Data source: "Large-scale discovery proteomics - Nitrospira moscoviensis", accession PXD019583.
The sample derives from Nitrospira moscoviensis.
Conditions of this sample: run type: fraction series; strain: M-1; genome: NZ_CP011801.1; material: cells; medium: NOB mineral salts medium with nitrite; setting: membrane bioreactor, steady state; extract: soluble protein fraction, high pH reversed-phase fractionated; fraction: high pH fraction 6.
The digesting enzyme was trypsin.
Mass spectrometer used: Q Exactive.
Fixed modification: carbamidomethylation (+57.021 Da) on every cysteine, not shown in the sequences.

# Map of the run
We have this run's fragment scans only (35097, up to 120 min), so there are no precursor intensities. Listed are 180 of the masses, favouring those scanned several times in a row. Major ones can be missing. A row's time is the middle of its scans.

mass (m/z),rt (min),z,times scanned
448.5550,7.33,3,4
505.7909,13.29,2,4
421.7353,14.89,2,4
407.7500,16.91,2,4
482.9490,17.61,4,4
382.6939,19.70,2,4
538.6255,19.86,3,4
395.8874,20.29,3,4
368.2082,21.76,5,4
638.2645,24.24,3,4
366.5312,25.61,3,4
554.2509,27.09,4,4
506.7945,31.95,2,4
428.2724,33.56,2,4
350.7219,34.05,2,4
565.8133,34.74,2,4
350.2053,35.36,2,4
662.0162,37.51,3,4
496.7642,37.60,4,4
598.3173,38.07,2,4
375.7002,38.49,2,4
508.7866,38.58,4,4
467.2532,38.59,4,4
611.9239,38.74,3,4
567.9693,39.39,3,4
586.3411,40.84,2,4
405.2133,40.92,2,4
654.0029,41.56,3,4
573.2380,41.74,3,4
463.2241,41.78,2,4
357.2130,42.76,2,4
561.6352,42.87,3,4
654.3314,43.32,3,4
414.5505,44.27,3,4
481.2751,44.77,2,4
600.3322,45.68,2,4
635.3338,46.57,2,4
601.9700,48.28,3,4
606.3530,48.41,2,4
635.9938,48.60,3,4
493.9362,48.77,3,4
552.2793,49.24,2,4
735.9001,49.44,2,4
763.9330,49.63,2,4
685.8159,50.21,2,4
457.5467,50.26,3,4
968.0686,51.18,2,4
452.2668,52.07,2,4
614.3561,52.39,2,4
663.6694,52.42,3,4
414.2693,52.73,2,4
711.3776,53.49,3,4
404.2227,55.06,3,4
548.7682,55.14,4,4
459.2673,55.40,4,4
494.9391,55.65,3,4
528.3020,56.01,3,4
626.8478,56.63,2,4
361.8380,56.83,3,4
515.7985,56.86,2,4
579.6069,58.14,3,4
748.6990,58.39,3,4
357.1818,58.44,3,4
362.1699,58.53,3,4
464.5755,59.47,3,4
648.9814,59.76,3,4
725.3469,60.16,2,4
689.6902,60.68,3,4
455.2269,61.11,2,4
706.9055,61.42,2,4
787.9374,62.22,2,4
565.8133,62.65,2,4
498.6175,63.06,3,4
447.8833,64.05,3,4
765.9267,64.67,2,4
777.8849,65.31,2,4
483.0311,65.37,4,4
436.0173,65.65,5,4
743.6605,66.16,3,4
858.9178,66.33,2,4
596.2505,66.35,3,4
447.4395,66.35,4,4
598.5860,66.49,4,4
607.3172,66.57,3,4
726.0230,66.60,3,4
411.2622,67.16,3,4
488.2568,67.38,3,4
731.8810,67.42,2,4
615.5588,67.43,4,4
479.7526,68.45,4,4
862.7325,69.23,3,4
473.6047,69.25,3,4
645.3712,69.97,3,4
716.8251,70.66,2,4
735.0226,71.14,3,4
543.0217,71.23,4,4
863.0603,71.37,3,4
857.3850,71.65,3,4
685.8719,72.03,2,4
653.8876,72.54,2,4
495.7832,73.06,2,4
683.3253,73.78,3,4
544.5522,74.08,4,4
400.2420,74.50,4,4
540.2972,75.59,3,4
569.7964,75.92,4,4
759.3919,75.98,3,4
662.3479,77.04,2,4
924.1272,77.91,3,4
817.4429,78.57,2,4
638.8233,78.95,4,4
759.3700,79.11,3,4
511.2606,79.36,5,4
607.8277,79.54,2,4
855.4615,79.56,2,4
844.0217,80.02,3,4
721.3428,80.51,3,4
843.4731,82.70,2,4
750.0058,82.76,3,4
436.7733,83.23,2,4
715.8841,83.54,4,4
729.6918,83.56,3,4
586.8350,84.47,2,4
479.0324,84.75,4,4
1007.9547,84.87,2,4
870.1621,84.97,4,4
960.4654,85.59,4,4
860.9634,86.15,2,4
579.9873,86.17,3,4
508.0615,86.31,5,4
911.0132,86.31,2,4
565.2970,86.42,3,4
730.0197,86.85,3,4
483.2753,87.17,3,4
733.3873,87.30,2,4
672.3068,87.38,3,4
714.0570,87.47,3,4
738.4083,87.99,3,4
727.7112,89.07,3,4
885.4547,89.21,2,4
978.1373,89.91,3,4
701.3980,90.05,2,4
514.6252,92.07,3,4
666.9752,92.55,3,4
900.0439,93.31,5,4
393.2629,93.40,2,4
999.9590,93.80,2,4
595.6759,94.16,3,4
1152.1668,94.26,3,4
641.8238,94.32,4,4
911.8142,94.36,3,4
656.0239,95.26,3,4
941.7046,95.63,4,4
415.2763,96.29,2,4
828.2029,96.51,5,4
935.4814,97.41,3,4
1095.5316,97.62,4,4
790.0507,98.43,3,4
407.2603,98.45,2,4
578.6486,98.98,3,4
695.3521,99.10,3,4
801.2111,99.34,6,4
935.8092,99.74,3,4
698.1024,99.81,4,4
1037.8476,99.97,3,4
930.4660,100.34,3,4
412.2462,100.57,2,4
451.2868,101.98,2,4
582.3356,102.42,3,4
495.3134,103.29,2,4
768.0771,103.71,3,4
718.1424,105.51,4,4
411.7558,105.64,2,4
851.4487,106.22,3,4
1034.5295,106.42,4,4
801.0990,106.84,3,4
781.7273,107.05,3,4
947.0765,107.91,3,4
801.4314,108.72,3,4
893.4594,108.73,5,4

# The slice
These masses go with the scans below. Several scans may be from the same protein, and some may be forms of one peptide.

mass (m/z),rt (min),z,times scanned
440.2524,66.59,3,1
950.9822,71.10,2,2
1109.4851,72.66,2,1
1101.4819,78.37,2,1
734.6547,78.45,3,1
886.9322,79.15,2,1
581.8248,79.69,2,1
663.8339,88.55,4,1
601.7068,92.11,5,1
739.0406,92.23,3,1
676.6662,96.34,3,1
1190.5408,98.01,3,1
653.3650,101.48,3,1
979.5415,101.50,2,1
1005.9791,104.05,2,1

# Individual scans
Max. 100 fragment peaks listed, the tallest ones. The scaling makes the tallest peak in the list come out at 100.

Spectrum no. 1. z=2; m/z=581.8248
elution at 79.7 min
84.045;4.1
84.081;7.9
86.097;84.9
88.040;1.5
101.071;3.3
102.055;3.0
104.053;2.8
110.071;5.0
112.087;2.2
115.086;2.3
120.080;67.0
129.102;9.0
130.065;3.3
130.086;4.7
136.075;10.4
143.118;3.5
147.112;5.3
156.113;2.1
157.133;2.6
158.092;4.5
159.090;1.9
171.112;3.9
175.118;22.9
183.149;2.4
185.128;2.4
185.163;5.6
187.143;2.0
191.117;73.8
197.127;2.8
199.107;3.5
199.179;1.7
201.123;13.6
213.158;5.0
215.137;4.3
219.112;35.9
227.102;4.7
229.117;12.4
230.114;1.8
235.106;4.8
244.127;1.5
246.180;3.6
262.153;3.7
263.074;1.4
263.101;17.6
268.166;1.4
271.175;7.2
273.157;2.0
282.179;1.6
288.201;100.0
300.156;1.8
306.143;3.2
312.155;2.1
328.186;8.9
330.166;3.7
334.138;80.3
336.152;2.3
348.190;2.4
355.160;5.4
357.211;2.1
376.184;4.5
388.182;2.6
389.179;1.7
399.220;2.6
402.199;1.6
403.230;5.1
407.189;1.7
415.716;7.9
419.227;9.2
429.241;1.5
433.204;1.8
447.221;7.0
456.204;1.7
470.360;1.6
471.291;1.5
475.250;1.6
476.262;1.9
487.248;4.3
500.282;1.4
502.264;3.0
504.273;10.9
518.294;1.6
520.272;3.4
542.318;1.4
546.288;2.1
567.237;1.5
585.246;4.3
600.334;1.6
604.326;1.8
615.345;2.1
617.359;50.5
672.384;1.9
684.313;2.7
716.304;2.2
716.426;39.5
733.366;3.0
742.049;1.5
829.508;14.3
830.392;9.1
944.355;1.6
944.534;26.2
Possible peptides:
1) AFDLVITDLR, high, 99%
Matched peaks: 86.097 = Imm-L/I; 88.040 = Imm-D; 112.087 = Imm-R-17; 120.080 = Imm-F; 158.092 = y1-17; 175.118 = y1; 185.163 = int. LV-28; 187.143 = int. IT-28; 191.117 = a2; 197.127 = int. IT-18; 201.123 = int. DL-28; 213.158 = int. LV; 215.137 = int. IT; 219.112 = b2; 229.117 = int. DL; 235.106 = int. FD-28; 263.101 = int. FD; 271.175 = y2-17; 288.201 = y2; 306.143 = a3; 312.155 = int. ITD-18; 328.186 = int. DLV; 330.166 = int. ITD; 334.138 = b3; 376.184 = int. FDL; 403.230 = y3; 419.227 = a4; 447.221 = b4; 475.250 = int. FDLV; 487.248 = y4-17; 504.273 = y4; 518.294 = a5; 546.288 = b5; 600.334 = y5-17; 617.359 = y5; 716.426 = y6; 829.508 = y7; 944.534 = y8

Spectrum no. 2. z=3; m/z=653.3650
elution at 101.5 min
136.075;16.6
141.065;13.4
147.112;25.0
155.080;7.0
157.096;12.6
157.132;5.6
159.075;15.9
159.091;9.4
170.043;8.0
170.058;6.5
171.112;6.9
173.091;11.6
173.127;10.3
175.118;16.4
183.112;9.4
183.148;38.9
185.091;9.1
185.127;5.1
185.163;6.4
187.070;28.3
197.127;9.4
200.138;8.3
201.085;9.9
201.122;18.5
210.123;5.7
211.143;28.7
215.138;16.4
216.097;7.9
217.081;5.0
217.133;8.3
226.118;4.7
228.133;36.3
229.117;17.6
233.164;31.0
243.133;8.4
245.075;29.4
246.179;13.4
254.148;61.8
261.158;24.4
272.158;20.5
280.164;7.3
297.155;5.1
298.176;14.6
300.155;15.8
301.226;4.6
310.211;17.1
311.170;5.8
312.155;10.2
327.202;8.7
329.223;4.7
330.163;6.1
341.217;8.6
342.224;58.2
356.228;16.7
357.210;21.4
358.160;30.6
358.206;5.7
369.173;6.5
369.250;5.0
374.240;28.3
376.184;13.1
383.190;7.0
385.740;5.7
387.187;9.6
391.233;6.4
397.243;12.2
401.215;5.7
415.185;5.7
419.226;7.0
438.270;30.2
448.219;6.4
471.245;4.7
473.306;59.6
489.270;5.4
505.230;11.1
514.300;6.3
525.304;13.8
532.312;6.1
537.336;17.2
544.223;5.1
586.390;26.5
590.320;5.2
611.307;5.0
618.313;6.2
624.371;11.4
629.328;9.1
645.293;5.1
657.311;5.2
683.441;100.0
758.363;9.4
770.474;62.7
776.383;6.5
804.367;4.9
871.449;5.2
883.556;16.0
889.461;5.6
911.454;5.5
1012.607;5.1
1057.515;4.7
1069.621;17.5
Possible peptides:
1) GTLFLDEIGEISPIVQVK, high, 99%
Matched peaks: 141.065 = b2-18; 147.112 = y1; 157.096 = int. SP-28; 159.075 = b2; 171.112 = int. IG; 173.127 = int. IS-28; 183.112 = int. IS-18; 183.148 = int. PI-28; 185.091 = int. SP; 187.070 = int. GE; 197.127 = int. TL-18; 200.138 = int. VQ-28; 201.122 = int. IS; 211.143 = int. PI; 215.138 = int. TL; 217.081 = int. DE-28; 228.133 = int. VQ; 229.117 = int. LD; 233.164 = int. LF-28; 243.133 = int. EI; 245.075 = int. DE; 246.179 = y2; 254.148 = b3-18; 261.158 = int. LF; 272.158 = b3; 280.164 = int. ISP-18; 298.176 = int. ISP; 300.155 = int. EIG; 310.211 = int. PIV; 312.155 = int. EIS-18; 327.202 = int. VQV; 330.163 = int. EIS; 341.217 = int. IVQ; 342.224 = y6^2; 356.228 = y3-18; 357.210 = y3-17; 358.160 = int. LDE; 374.240 = y3; 376.184 = int. FLD; 385.740 = y7^2; 387.187 = int. GEIS; 391.233 = a4; 397.243 = int. SPIV; 401.215 = b4-18; 419.226 = b4; 438.270 = int. PIVQ; 471.245 = int. LDEI; 473.306 = y4; 489.270 = int. LFLD; 505.230 = int. FLDE; 514.300 = b5-18; 532.312 = b5; 537.336 = int. PIVQV; 586.390 = y5; 629.328 = b6-18; 683.441 = y6; 758.363 = b7-18; 770.474 = y7; 776.383 = b7; 871.449 = b8-18; 883.556 = y8; 889.461 = b8; 1012.607 = y9; 1057.515 = b10-18; 1069.621 = y10

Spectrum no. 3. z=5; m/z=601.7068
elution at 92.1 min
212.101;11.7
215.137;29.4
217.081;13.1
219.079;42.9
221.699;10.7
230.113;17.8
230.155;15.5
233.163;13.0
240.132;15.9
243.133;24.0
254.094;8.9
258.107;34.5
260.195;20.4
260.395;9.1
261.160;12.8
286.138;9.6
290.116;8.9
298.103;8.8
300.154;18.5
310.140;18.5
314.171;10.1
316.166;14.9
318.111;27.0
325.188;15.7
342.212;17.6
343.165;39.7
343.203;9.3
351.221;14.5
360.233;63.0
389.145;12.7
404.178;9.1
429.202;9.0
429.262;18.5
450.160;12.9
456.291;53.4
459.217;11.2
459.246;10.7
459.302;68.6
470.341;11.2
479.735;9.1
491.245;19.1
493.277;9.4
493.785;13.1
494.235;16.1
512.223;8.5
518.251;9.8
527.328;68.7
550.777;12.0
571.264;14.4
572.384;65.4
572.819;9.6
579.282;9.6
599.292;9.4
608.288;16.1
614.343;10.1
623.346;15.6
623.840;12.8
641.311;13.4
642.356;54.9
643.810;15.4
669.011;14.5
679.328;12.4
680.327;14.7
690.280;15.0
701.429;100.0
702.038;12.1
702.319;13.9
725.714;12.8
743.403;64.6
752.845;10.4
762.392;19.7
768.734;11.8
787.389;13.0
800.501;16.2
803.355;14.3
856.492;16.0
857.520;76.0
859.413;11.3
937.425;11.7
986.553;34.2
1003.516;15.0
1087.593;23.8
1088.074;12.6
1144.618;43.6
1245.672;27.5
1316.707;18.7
Possible peptides:
1) LSMADALEAVGHDVHAAATGTEGVELVGKR, fairly high, 90%
Matched peaks: 212.101 = int. ATG-18; 230.113 = int. ATG; 230.155 = y4^2; 258.107 = int. ADA; 286.138 = int. EGV; 290.116 = int. SMA; 300.154 = int. DAL; 314.171 = int. ALE; 318.111 = int. MAD; 342.212 = y6-18^2; 343.203 = y3-17; 351.221 = y6^2; 360.233 = y3; 389.145 = int. MADA; 429.262 = y8^2; 459.302 = y4; 493.785 = y9^2; 571.264 = b6-18; 572.384 = y5; 572.819 = y11^2; 614.343 = y12-18^2; 623.346 = y12^2; 701.429 = y6; 800.501 = y7; 857.520 = y8; 986.553 = y9; 1087.593 = y10; 1144.618 = y11; 1245.672 = y12; 1316.707 = y13

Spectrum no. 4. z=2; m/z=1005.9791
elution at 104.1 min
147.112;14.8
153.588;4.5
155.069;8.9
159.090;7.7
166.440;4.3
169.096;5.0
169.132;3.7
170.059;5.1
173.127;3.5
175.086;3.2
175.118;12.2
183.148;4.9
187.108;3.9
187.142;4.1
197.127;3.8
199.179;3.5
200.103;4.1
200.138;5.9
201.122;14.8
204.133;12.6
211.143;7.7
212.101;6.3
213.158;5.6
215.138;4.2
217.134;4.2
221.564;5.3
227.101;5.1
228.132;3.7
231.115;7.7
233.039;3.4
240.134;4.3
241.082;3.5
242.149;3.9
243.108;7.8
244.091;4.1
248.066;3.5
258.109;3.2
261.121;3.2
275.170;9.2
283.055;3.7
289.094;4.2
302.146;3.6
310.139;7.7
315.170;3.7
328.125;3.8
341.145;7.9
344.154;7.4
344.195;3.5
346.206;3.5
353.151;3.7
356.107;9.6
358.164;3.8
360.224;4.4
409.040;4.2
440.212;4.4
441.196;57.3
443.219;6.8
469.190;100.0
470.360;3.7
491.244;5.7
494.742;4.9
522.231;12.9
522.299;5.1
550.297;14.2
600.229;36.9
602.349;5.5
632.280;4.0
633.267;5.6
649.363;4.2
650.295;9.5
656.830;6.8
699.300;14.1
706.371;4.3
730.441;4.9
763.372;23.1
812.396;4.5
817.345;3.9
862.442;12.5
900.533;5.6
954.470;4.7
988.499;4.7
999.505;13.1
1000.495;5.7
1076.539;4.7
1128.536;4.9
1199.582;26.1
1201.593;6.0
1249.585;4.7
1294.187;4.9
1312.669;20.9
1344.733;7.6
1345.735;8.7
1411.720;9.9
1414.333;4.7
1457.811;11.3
Possible peptides:
1) [Gln->pyro-Glu]-QEDIMVIAEHVLQSCAGK, high, 99%
Matched peaks: 147.112 = y1; 187.108 = y2-17; 204.133 = y2; 213.158 = int. VI; 231.115 = int. MV; 241.082 = b2; 242.149 = int. LQ; 275.170 = y3; 289.094 = int. CAG; 356.107 = b3; 441.196 = a4; 469.190 = b4; 491.244 = y9-18^2; 522.231 = y5; 600.229 = b5; 632.280 = y6-18; 633.267 = y6-17; 650.295 = y6; 656.830 = y12^2; 699.300 = b6; 706.371 = y13^2; 763.372 = y7; 812.396 = b7; 862.442 = y8; 999.505 = y9; 1128.536 = y10; 1199.582 = y11; 1312.669 = y12; 1411.720 = y13

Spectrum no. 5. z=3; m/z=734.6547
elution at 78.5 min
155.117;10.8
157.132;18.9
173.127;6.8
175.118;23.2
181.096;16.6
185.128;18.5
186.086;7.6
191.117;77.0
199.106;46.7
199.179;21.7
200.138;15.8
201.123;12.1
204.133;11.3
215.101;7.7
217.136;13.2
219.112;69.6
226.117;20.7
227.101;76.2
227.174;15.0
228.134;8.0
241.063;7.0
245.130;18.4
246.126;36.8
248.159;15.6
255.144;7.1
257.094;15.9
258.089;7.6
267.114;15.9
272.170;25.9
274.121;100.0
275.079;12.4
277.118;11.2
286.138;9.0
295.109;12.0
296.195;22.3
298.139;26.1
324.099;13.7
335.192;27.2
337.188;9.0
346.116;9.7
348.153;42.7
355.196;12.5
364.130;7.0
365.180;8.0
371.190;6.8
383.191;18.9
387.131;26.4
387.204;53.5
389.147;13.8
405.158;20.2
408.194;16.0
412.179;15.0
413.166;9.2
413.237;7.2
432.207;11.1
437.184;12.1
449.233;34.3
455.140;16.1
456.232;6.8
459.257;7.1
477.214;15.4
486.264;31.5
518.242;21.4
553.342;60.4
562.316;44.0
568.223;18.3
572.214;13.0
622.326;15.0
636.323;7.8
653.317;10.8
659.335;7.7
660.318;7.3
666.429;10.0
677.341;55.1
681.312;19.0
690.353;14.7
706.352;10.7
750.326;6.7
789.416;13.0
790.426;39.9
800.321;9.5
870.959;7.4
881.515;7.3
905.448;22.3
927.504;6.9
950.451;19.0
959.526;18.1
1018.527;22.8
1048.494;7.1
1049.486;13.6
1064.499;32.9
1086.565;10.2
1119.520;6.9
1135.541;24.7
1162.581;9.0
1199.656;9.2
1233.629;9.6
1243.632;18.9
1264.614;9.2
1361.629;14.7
Possible peptides:
1) LCIMYCPEANCLDLNSTK, fairly high, 90%
Matched peaks: 246.126 = a2; 248.159 = y2; 274.121 = b2; 298.139 = int. PEA; 335.192 = y3; 346.116 = int. ANC; 387.131 = int. CPE; 387.204 = b3; 389.147 = int. CLD; 405.158 = int. CIM; 408.194 = int. IMY; 412.179 = int. PEAN; 432.207 = y4-17; 449.233 = y4; 455.140 = int. MYC; 518.242 = b4; 562.316 = y5; 568.223 = int. CIMY; 572.214 = int. PEANC; 659.335 = y6-18; 660.318 = y6-17; 677.341 = y6; 681.312 = b5; 790.426 = y7; 950.451 = y8; 1064.499 = y9; 1135.541 = y10; 1361.629 = y12

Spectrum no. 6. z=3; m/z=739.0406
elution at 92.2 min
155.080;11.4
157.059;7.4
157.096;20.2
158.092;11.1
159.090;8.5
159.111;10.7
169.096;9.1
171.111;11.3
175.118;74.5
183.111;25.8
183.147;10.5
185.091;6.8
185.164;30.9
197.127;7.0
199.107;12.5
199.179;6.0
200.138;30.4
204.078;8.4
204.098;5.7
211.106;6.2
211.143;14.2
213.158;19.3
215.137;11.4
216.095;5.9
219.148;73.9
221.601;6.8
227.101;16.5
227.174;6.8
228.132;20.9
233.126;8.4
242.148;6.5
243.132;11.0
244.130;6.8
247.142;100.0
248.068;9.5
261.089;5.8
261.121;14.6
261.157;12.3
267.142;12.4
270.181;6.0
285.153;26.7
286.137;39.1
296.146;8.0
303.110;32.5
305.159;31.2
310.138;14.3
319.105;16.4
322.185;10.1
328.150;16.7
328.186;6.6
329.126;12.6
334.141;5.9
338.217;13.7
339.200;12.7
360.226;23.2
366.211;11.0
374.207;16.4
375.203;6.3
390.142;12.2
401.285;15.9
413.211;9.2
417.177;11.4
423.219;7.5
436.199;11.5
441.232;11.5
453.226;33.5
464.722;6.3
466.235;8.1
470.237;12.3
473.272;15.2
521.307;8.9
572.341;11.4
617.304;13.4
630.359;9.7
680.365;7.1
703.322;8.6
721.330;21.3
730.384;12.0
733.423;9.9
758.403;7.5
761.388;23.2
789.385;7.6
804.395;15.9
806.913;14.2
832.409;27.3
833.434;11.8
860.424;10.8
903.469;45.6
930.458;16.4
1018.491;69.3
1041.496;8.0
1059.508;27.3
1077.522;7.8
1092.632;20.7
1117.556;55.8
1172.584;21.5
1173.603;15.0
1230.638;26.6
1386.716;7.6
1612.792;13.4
Possible peptides:
1) VSCAALPETLLEAELFGHEK picked at isotope +1, fairly high, 90%
Matched peaks: 159.111 = a2; 169.096 = b2-18; 329.126 = b3-18; 413.211 = y3; 470.237 = y4; 617.304 = y5; 730.384 = y6; 806.913 = y14^2; 930.458 = y8; 1041.496 = y9-18; 1059.508 = y9; 1172.584 = y10; 1386.716 = y12; 1612.792 = y14

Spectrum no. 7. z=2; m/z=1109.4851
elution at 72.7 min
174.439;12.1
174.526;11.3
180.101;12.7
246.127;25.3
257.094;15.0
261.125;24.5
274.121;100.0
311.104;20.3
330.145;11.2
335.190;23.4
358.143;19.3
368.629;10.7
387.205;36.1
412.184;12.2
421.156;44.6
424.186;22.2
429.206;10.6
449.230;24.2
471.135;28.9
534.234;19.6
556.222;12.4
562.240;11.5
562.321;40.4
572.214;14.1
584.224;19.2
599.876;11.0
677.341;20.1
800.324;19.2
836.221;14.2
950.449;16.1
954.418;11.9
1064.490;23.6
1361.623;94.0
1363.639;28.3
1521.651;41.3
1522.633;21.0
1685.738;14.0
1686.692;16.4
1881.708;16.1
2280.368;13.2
Relative to scan 5, the neutral mass is about 16.01 Da heavier. Recurring here: scan 5's b3, y3, y4, y5, y6, y8, y9 and y12.
Possible peptides:
1) LCIM[Oxidation]YCPEANCLDLNSTK, high, 99%
Matched peaks: 246.127 = a2; 261.125 = int. IM[Oxidation]; 274.121 = b2; 311.104 = int. M[Oxidation]Y; 335.190 = y3; 387.205 = b3; 421.156 = int. CIM[Oxidation]; 424.186 = int. IM[Oxidation]Y; 449.230 = y4; 471.135 = int. M[Oxidation]YC; 534.234 = b4; 562.321 = y5; 677.341 = y6; 950.449 = y8; 1064.490 = y9; 1361.623 = y12; 1521.651 = y13

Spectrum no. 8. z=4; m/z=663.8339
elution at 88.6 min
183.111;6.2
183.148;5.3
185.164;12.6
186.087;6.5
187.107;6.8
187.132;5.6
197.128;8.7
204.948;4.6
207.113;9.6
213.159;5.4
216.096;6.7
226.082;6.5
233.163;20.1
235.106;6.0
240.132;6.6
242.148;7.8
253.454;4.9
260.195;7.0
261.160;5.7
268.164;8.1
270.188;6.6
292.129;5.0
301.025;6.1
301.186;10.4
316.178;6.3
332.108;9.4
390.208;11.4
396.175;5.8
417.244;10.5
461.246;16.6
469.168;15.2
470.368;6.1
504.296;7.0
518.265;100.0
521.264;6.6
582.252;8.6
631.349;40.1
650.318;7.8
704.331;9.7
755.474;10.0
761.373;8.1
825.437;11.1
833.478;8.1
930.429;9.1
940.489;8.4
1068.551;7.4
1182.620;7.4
Possible peptides:
1) ENQDLKEALEDKFSFGGILGANTR, low, 60%
Matched peaks: 186.087 = int. AN; 207.113 = int. FS-28; 216.096 = a2; 226.082 = b2-18; 235.106 = int. FS; 242.148 = int. LGA; 292.129 = int. SFG; 316.178 = y6^2; 390.208 = y3; 461.246 = y4; 469.168 = b4-18; 518.265 = y5; 521.264 = b9^2; 582.252 = b5-18; 631.349 = y6

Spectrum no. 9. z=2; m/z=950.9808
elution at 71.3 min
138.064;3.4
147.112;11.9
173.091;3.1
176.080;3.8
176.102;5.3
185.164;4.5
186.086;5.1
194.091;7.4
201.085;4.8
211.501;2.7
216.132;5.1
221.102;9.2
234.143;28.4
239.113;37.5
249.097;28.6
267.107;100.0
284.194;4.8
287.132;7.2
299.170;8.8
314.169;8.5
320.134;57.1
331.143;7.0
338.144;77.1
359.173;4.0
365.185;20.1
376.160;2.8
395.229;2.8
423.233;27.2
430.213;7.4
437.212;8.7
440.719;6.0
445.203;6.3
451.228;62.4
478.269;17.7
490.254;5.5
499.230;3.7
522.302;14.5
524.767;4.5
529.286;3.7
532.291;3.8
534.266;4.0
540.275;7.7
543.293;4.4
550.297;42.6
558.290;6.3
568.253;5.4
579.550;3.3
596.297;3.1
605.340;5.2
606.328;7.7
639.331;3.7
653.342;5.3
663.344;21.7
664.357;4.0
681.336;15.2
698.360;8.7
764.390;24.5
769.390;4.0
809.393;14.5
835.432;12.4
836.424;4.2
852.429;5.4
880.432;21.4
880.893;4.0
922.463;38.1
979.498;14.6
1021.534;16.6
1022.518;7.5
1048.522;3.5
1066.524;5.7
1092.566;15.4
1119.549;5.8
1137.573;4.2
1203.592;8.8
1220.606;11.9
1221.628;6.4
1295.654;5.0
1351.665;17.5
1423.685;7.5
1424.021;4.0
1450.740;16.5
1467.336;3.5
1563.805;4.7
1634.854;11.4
Possible peptides:
1) HEAIVMQAVSATGQLMSK, high, 99%
Matched peaks: 147.112 = y1; 173.091 = int. AT; 186.086 = int. GQ; 201.085 = int. EA; 216.132 = y2-18; 234.143 = y2; 239.113 = a2; 249.097 = b2-18; 267.107 = b2; 284.194 = int. AIV; 287.132 = int. TGQ; 299.170 = int. QAV; 314.169 = int. EAI; 320.134 = b3-18; 331.143 = int. MQA; 338.144 = b3; 359.173 = int. VMQ; 365.185 = y3; 423.233 = a4; 430.213 = int. VMQA; 451.228 = b4; 478.269 = y4; 490.254 = b9^2; 522.302 = a5; 524.767 = b10-18^2; 532.291 = b5-18; 550.297 = b5; 606.328 = y5; 653.342 = a6; 663.344 = y6; 681.336 = b6; 764.390 = y7; 809.393 = b7; 835.432 = y8; 880.432 = b8; 922.463 = y9; 979.498 = b9; 1021.534 = y10; 1048.522 = b10-18; 1066.524 = b10; 1092.566 = y11; 1119.549 = b11-18; 1137.573 = b11; 1203.592 = y12-17; 1351.665 = y13; 1423.685 = b14; 1450.740 = y14; 1563.805 = y15; 1634.854 = y16

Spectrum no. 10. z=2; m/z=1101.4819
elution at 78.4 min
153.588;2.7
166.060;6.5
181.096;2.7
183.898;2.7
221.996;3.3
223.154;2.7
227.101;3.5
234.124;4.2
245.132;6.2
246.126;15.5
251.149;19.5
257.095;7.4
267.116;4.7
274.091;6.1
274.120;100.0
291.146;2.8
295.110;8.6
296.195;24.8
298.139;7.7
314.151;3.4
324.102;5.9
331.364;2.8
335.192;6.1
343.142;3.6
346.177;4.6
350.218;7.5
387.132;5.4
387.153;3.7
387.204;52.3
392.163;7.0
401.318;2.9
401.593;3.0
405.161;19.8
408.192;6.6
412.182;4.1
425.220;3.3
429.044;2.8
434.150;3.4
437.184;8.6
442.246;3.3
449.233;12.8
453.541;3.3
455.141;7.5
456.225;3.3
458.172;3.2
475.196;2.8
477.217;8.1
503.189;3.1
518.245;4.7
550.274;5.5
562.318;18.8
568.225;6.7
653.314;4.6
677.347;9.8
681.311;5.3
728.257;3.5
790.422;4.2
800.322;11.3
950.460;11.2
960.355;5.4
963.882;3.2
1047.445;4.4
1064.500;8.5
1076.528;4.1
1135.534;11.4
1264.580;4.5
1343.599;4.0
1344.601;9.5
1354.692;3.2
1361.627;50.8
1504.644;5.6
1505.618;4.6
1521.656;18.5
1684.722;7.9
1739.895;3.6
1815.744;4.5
The same neutral mass as scan 5, at another charge and at about the same time. The peaks in common include that scan's y4, y5, y6, y7, y8, y9, y10 and y12.
Possible peptides:
1) LCIMYCPEANCLDLNSTK, high, 99%
Matched peaks: 227.101 = int. PE; 245.132 = int. IM; 246.126 = a2; 267.116 = int. MY-28; 274.120 = b2; 295.110 = int. MY; 298.139 = int. PEA; 324.102 = int. YC; 335.192 = y3; 387.132 = int. CPE; 387.204 = b3; 405.161 = int. CIM; 408.192 = int. IMY; 412.182 = int. PEAN; 449.233 = y4; 455.141 = int. MYC; 503.189 = int. NCLD; 518.245 = b4; 562.318 = y5; 568.225 = int. CIMY; 653.314 = a5; 677.347 = y6; 681.311 = b5; 790.422 = y7; 950.460 = y8; 1064.500 = y9; 1135.534 = y10; 1264.580 = y11; 1344.601 = y12-17; 1361.627 = y12; 1504.644 = y13-17; 1521.656 = y13; 1684.722 = y14; 1815.744 = y15

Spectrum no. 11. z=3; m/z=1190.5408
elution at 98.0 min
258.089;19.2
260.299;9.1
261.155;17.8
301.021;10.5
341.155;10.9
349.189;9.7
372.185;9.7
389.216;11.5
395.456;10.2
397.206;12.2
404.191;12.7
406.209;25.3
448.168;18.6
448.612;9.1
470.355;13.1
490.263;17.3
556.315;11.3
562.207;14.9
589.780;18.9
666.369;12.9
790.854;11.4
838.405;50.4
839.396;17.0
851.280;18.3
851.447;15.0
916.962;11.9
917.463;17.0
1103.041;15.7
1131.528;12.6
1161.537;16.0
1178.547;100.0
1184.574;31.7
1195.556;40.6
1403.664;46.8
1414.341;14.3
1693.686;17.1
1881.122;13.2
Possible peptides: not identified

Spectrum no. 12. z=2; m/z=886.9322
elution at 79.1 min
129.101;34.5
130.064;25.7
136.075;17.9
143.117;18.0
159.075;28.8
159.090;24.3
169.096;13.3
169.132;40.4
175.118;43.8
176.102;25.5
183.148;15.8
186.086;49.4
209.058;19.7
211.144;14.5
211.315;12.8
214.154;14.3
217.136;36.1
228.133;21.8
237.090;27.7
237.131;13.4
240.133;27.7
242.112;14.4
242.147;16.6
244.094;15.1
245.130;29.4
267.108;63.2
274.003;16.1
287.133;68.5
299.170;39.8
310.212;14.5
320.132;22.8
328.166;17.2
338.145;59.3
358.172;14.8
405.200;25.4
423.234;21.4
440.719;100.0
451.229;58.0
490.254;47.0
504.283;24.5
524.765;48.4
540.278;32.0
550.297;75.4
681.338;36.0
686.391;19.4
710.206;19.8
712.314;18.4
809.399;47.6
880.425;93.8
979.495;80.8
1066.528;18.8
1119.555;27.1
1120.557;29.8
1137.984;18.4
Compared with scan 9, the neutral mass is about 128.10 Da lighter. The peaks in common include scan 9's b4, b5, b6, b7, b8, b9, b9^2 and b10. Moved by the same mass: scan 9's y3 to 237.090 (y2 here).
Possible peptides:
1) HEAIVMQAVSATGQLMS, high, 99%
Matched peaks: 159.075 = int. SA; 186.086 = int. GQ; 214.154 = int. QL-28; 217.136 = int. LM-28; 237.090 = y2; 242.147 = int. QL; 245.130 = int. LM; 267.108 = b2; 287.133 = int. TGQ; 299.170 = int. QAV; 320.132 = b3-18; 338.145 = b3; 358.172 = int. ATGQ; 423.234 = a4; 440.719 = b8^2; 451.229 = b4; 490.254 = b9^2; 524.765 = b10-18^2; 550.297 = b5; 681.338 = b6; 809.399 = b7; 880.425 = b8; 979.495 = b9; 1066.528 = b10; 1119.555 = b11-18; 1120.557 = b11-18 isotope

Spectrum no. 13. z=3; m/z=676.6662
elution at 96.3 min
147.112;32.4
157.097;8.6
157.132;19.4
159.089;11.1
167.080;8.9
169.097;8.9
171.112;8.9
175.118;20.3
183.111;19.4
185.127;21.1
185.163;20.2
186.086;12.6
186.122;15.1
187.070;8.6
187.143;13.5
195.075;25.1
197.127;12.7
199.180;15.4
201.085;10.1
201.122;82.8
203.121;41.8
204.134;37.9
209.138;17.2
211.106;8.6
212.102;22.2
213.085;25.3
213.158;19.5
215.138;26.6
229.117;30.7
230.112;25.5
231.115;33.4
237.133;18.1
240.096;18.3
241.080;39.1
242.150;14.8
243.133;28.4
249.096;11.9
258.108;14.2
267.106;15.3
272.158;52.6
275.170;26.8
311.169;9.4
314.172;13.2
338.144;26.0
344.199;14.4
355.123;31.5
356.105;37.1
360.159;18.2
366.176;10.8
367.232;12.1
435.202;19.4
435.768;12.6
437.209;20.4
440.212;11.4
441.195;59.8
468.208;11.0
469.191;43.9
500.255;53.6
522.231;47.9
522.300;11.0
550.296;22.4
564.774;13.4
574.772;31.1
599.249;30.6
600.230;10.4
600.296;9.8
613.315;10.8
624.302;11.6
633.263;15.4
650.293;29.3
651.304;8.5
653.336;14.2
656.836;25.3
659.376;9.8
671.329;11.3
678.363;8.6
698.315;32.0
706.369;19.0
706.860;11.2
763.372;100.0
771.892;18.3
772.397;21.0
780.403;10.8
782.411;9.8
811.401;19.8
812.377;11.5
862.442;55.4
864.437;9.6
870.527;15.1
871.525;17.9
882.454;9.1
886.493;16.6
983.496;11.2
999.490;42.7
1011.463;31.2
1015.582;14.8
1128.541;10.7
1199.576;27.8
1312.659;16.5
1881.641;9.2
Compared with scan 4, the neutral mass is about 17.03 Da heavier. The peaks in common include scan 4's y7, y8, y9, y10, y11, y12, y12^2 and y13^2. Moved by the same mass: that scan's b2 to 258.108.
Possible peptides:
1) QEDIMVIAEHVLQSCAGK, high, 99%
Matched peaks: 147.112 = y1; 157.132 = int. IA-28; 185.127 = int. IA; 185.163 = int. VI-28; 186.122 = y2-18; 201.085 = int. AE; 201.122 = int. DI-28; 203.121 = int. MV-28; 204.134 = y2; 209.138 = int. HV-28; 213.158 = int. VI; 229.117 = int. DI; 230.112 = a2; 231.115 = int. MV; 237.133 = int. HV; 240.096 = b2-18; 241.080 = b2-17; 242.150 = int. LQ; 249.096 = int. EH-18; 258.108 = b2; 267.106 = int. EH; 275.170 = y3; 314.172 = int. IAE; 338.144 = int. AEH; 344.199 = int. IMV; 355.123 = b3-18; 356.105 = b3-17; 360.159 = int. DIM; 366.176 = int. EHV; 435.202 = y4; 437.209 = int. AEHV; 468.208 = b4-18; 469.191 = b4-17; 500.255 = y9^2; 522.231 = y5; 564.774 = y10^2; 574.772 = b10-18^2; 599.249 = b5-18; 600.230 = b5-17; 600.296 = y11^2; 624.302 = b11-18^2; 633.263 = y6-17; 650.293 = y6; 656.836 = y12^2; 698.315 = b6-18; 706.369 = y13^2; 763.372 = y7; 771.892 = y14^2; 772.397 = y14^2 isotope; 811.401 = b7-18; 812.377 = b7-17; 862.442 = y8; 999.490 = y9; 1011.463 = b9-18; 1128.541 = y10; 1199.576 = y11; 1312.659 = y12

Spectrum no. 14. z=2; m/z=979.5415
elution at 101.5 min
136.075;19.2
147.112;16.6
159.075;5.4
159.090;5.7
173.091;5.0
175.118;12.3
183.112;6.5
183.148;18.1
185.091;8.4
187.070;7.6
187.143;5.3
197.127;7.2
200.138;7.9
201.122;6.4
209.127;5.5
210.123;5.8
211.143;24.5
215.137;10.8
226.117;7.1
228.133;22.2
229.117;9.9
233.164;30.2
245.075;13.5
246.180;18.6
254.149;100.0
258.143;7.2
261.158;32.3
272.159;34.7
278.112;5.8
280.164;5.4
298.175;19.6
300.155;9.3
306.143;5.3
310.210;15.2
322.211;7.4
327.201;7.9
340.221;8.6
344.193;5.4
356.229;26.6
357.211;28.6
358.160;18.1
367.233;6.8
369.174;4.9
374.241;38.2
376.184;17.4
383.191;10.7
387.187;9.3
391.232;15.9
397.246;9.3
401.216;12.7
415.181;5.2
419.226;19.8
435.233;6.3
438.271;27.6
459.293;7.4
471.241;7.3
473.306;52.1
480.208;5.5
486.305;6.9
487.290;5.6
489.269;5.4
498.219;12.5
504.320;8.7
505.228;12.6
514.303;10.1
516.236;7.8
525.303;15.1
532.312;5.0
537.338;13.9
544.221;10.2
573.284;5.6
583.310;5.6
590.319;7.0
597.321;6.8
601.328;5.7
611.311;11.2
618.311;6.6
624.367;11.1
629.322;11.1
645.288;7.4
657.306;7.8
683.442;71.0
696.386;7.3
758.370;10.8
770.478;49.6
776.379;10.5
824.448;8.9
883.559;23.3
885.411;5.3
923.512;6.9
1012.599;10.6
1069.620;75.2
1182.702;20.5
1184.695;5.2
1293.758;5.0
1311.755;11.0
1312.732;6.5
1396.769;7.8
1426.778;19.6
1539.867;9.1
The same neutral mass as scan 2, in a different charge state and at about the same time. Shared peaks include that scan's y2, y3, y4, y6, y7, y8, y9 and y10.
Possible peptides:
1) GTLFLDEIGEISPIVQVK, high, 99%
Matched peaks: 147.112 = y1; 159.075 = b2; 183.112 = int. IS-18; 183.148 = int. PI-28; 185.091 = int. SP; 187.070 = int. GE; 187.143 = int. TL-28; 197.127 = int. TL-18; 200.138 = int. VQ-28; 201.122 = int. IS; 211.143 = int. PI; 215.137 = int. TL; 228.133 = int. VQ; 229.117 = int. LD; 233.164 = int. LF-28; 245.075 = int. DE; 246.180 = y2; 254.149 = b3-18; 261.158 = int. LF; 272.159 = b3; 280.164 = int. ISP-18; 298.175 = int. ISP; 300.155 = int. EIG; 310.210 = int. PIV; 327.201 = int. VQV; 356.229 = y3-18; 357.211 = y3-17; 358.160 = int. LDE; 374.241 = y3; 376.184 = int. FLD; 387.187 = int. GEIS; 391.232 = a4; 397.246 = int. SPIV; 401.216 = b4-18; 415.181 = int. DEIG; 419.226 = b4; 438.271 = int. PIVQ; 471.241 = int. LDEI; 473.306 = y4; 489.269 = int. LFLD; 504.320 = a5; 505.228 = int. FLDE; 514.303 = b5-18; 532.312 = b5; 537.338 = int. PIVQV; 629.322 = b6-18; 683.442 = y6; 758.370 = b7-18; 770.478 = y7; 776.379 = b7; 883.559 = y8; 1012.599 = y9; 1069.620 = y10; 1182.702 = y11; 1311.755 = y12; 1426.778 = y13; 1539.867 = y14

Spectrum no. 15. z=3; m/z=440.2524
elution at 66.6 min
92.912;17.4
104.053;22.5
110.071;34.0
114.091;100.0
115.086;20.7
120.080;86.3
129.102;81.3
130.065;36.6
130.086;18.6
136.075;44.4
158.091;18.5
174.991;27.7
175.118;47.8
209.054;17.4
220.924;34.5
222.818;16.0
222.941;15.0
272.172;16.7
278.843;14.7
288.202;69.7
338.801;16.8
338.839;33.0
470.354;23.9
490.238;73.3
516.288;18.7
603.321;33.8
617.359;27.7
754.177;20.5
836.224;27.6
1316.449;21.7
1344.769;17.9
Relative to scan 1, this peptide measures about 156.10 Da heavier. Recurring here: that scan's y1, y2 and y5. Moved by the same mass: scan 1's b3 to 490.238 (b4 here), b4 to 603.321 (b5 here).
Possible peptides:
1) RAFDLVITDLR, high, 99%
Matched peaks: 120.080 = Imm-F; 158.091 = y1-17; 175.118 = y1; 288.202 = y2; 490.238 = b4; 603.321 = b5; 617.359 = y5

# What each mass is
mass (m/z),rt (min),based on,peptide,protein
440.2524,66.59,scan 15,RAFDLVITDLR,Sigma-54 dependent transcriptional regulator (A0A0K2GHD4)
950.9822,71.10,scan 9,HEAIVMQAVSATGQLMSK,porE
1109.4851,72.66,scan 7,LCIM[Oxidation]YCPEANCLDLNSTK,porE
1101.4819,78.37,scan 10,LCIMYCPEANCLDLNSTK,porE
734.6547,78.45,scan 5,LCIMYCPEANCLDLNSTK,porE
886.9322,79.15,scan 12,HEAIVMQAVSATGQLMS,porE
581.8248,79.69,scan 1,AFDLVITDLR,Sigma-54 dependent transcriptional regulator (A0A0K2GHD4)
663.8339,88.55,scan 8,ENQDLKEALEDKFSFGGILGANTR (uncertain),"Sigma-54 dependent transcriptional regulator (A0A0K2GHD4), if the peptide is right"
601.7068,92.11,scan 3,LSMADALEAVGHDVHAAATGTEGVELVGKR,Sigma-54 dependent transcriptional regulator (A0A0K2GHD4)
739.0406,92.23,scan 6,VSCAALPETLLEAELFGHEK picked at isotope +1,Sigma-54 dependent transcriptional regulator (A0A0K2GHD4)
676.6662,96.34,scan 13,QEDIMVIAEHVLQSCAGK,Sigma-54 dependent transcriptional regulator (A0A0K2GHD4)
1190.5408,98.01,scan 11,unknown,-
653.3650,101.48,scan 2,GTLFLDEIGEISPIVQVK,Sigma-54 dependent transcriptional regulator (A0A0K2GHD4)
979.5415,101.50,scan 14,GTLFLDEIGEISPIVQVK,Sigma-54 dependent transcriptional regulator (A0A0K2GHD4)
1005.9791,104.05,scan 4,[Gln->pyro-Glu]-QEDIMVIAEHVLQSCAGK,Sigma-54 dependent transcriptional regulator (A0A0K2GHD4)

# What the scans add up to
- Scans 1, 2, 3, 4, 6, 13, 14 and 15: 6 peptides of Sigma-54 dependent transcriptional regulator (NITMOv2_3630, A0A0K2GHD4). These scans cover residues 17-56, 199-218, 238-255 and 319-336 of its 482 residues. Scan 8 may belong here too.
- Scans 5, 7, 9, 10 and 12: 3 peptides of Pyruvate:ferredoxin oxidoreductase epsilon subunit (porE, A0A0K2G8E5). These scans cover residues 20-37 and 62-79 of its 92 residues.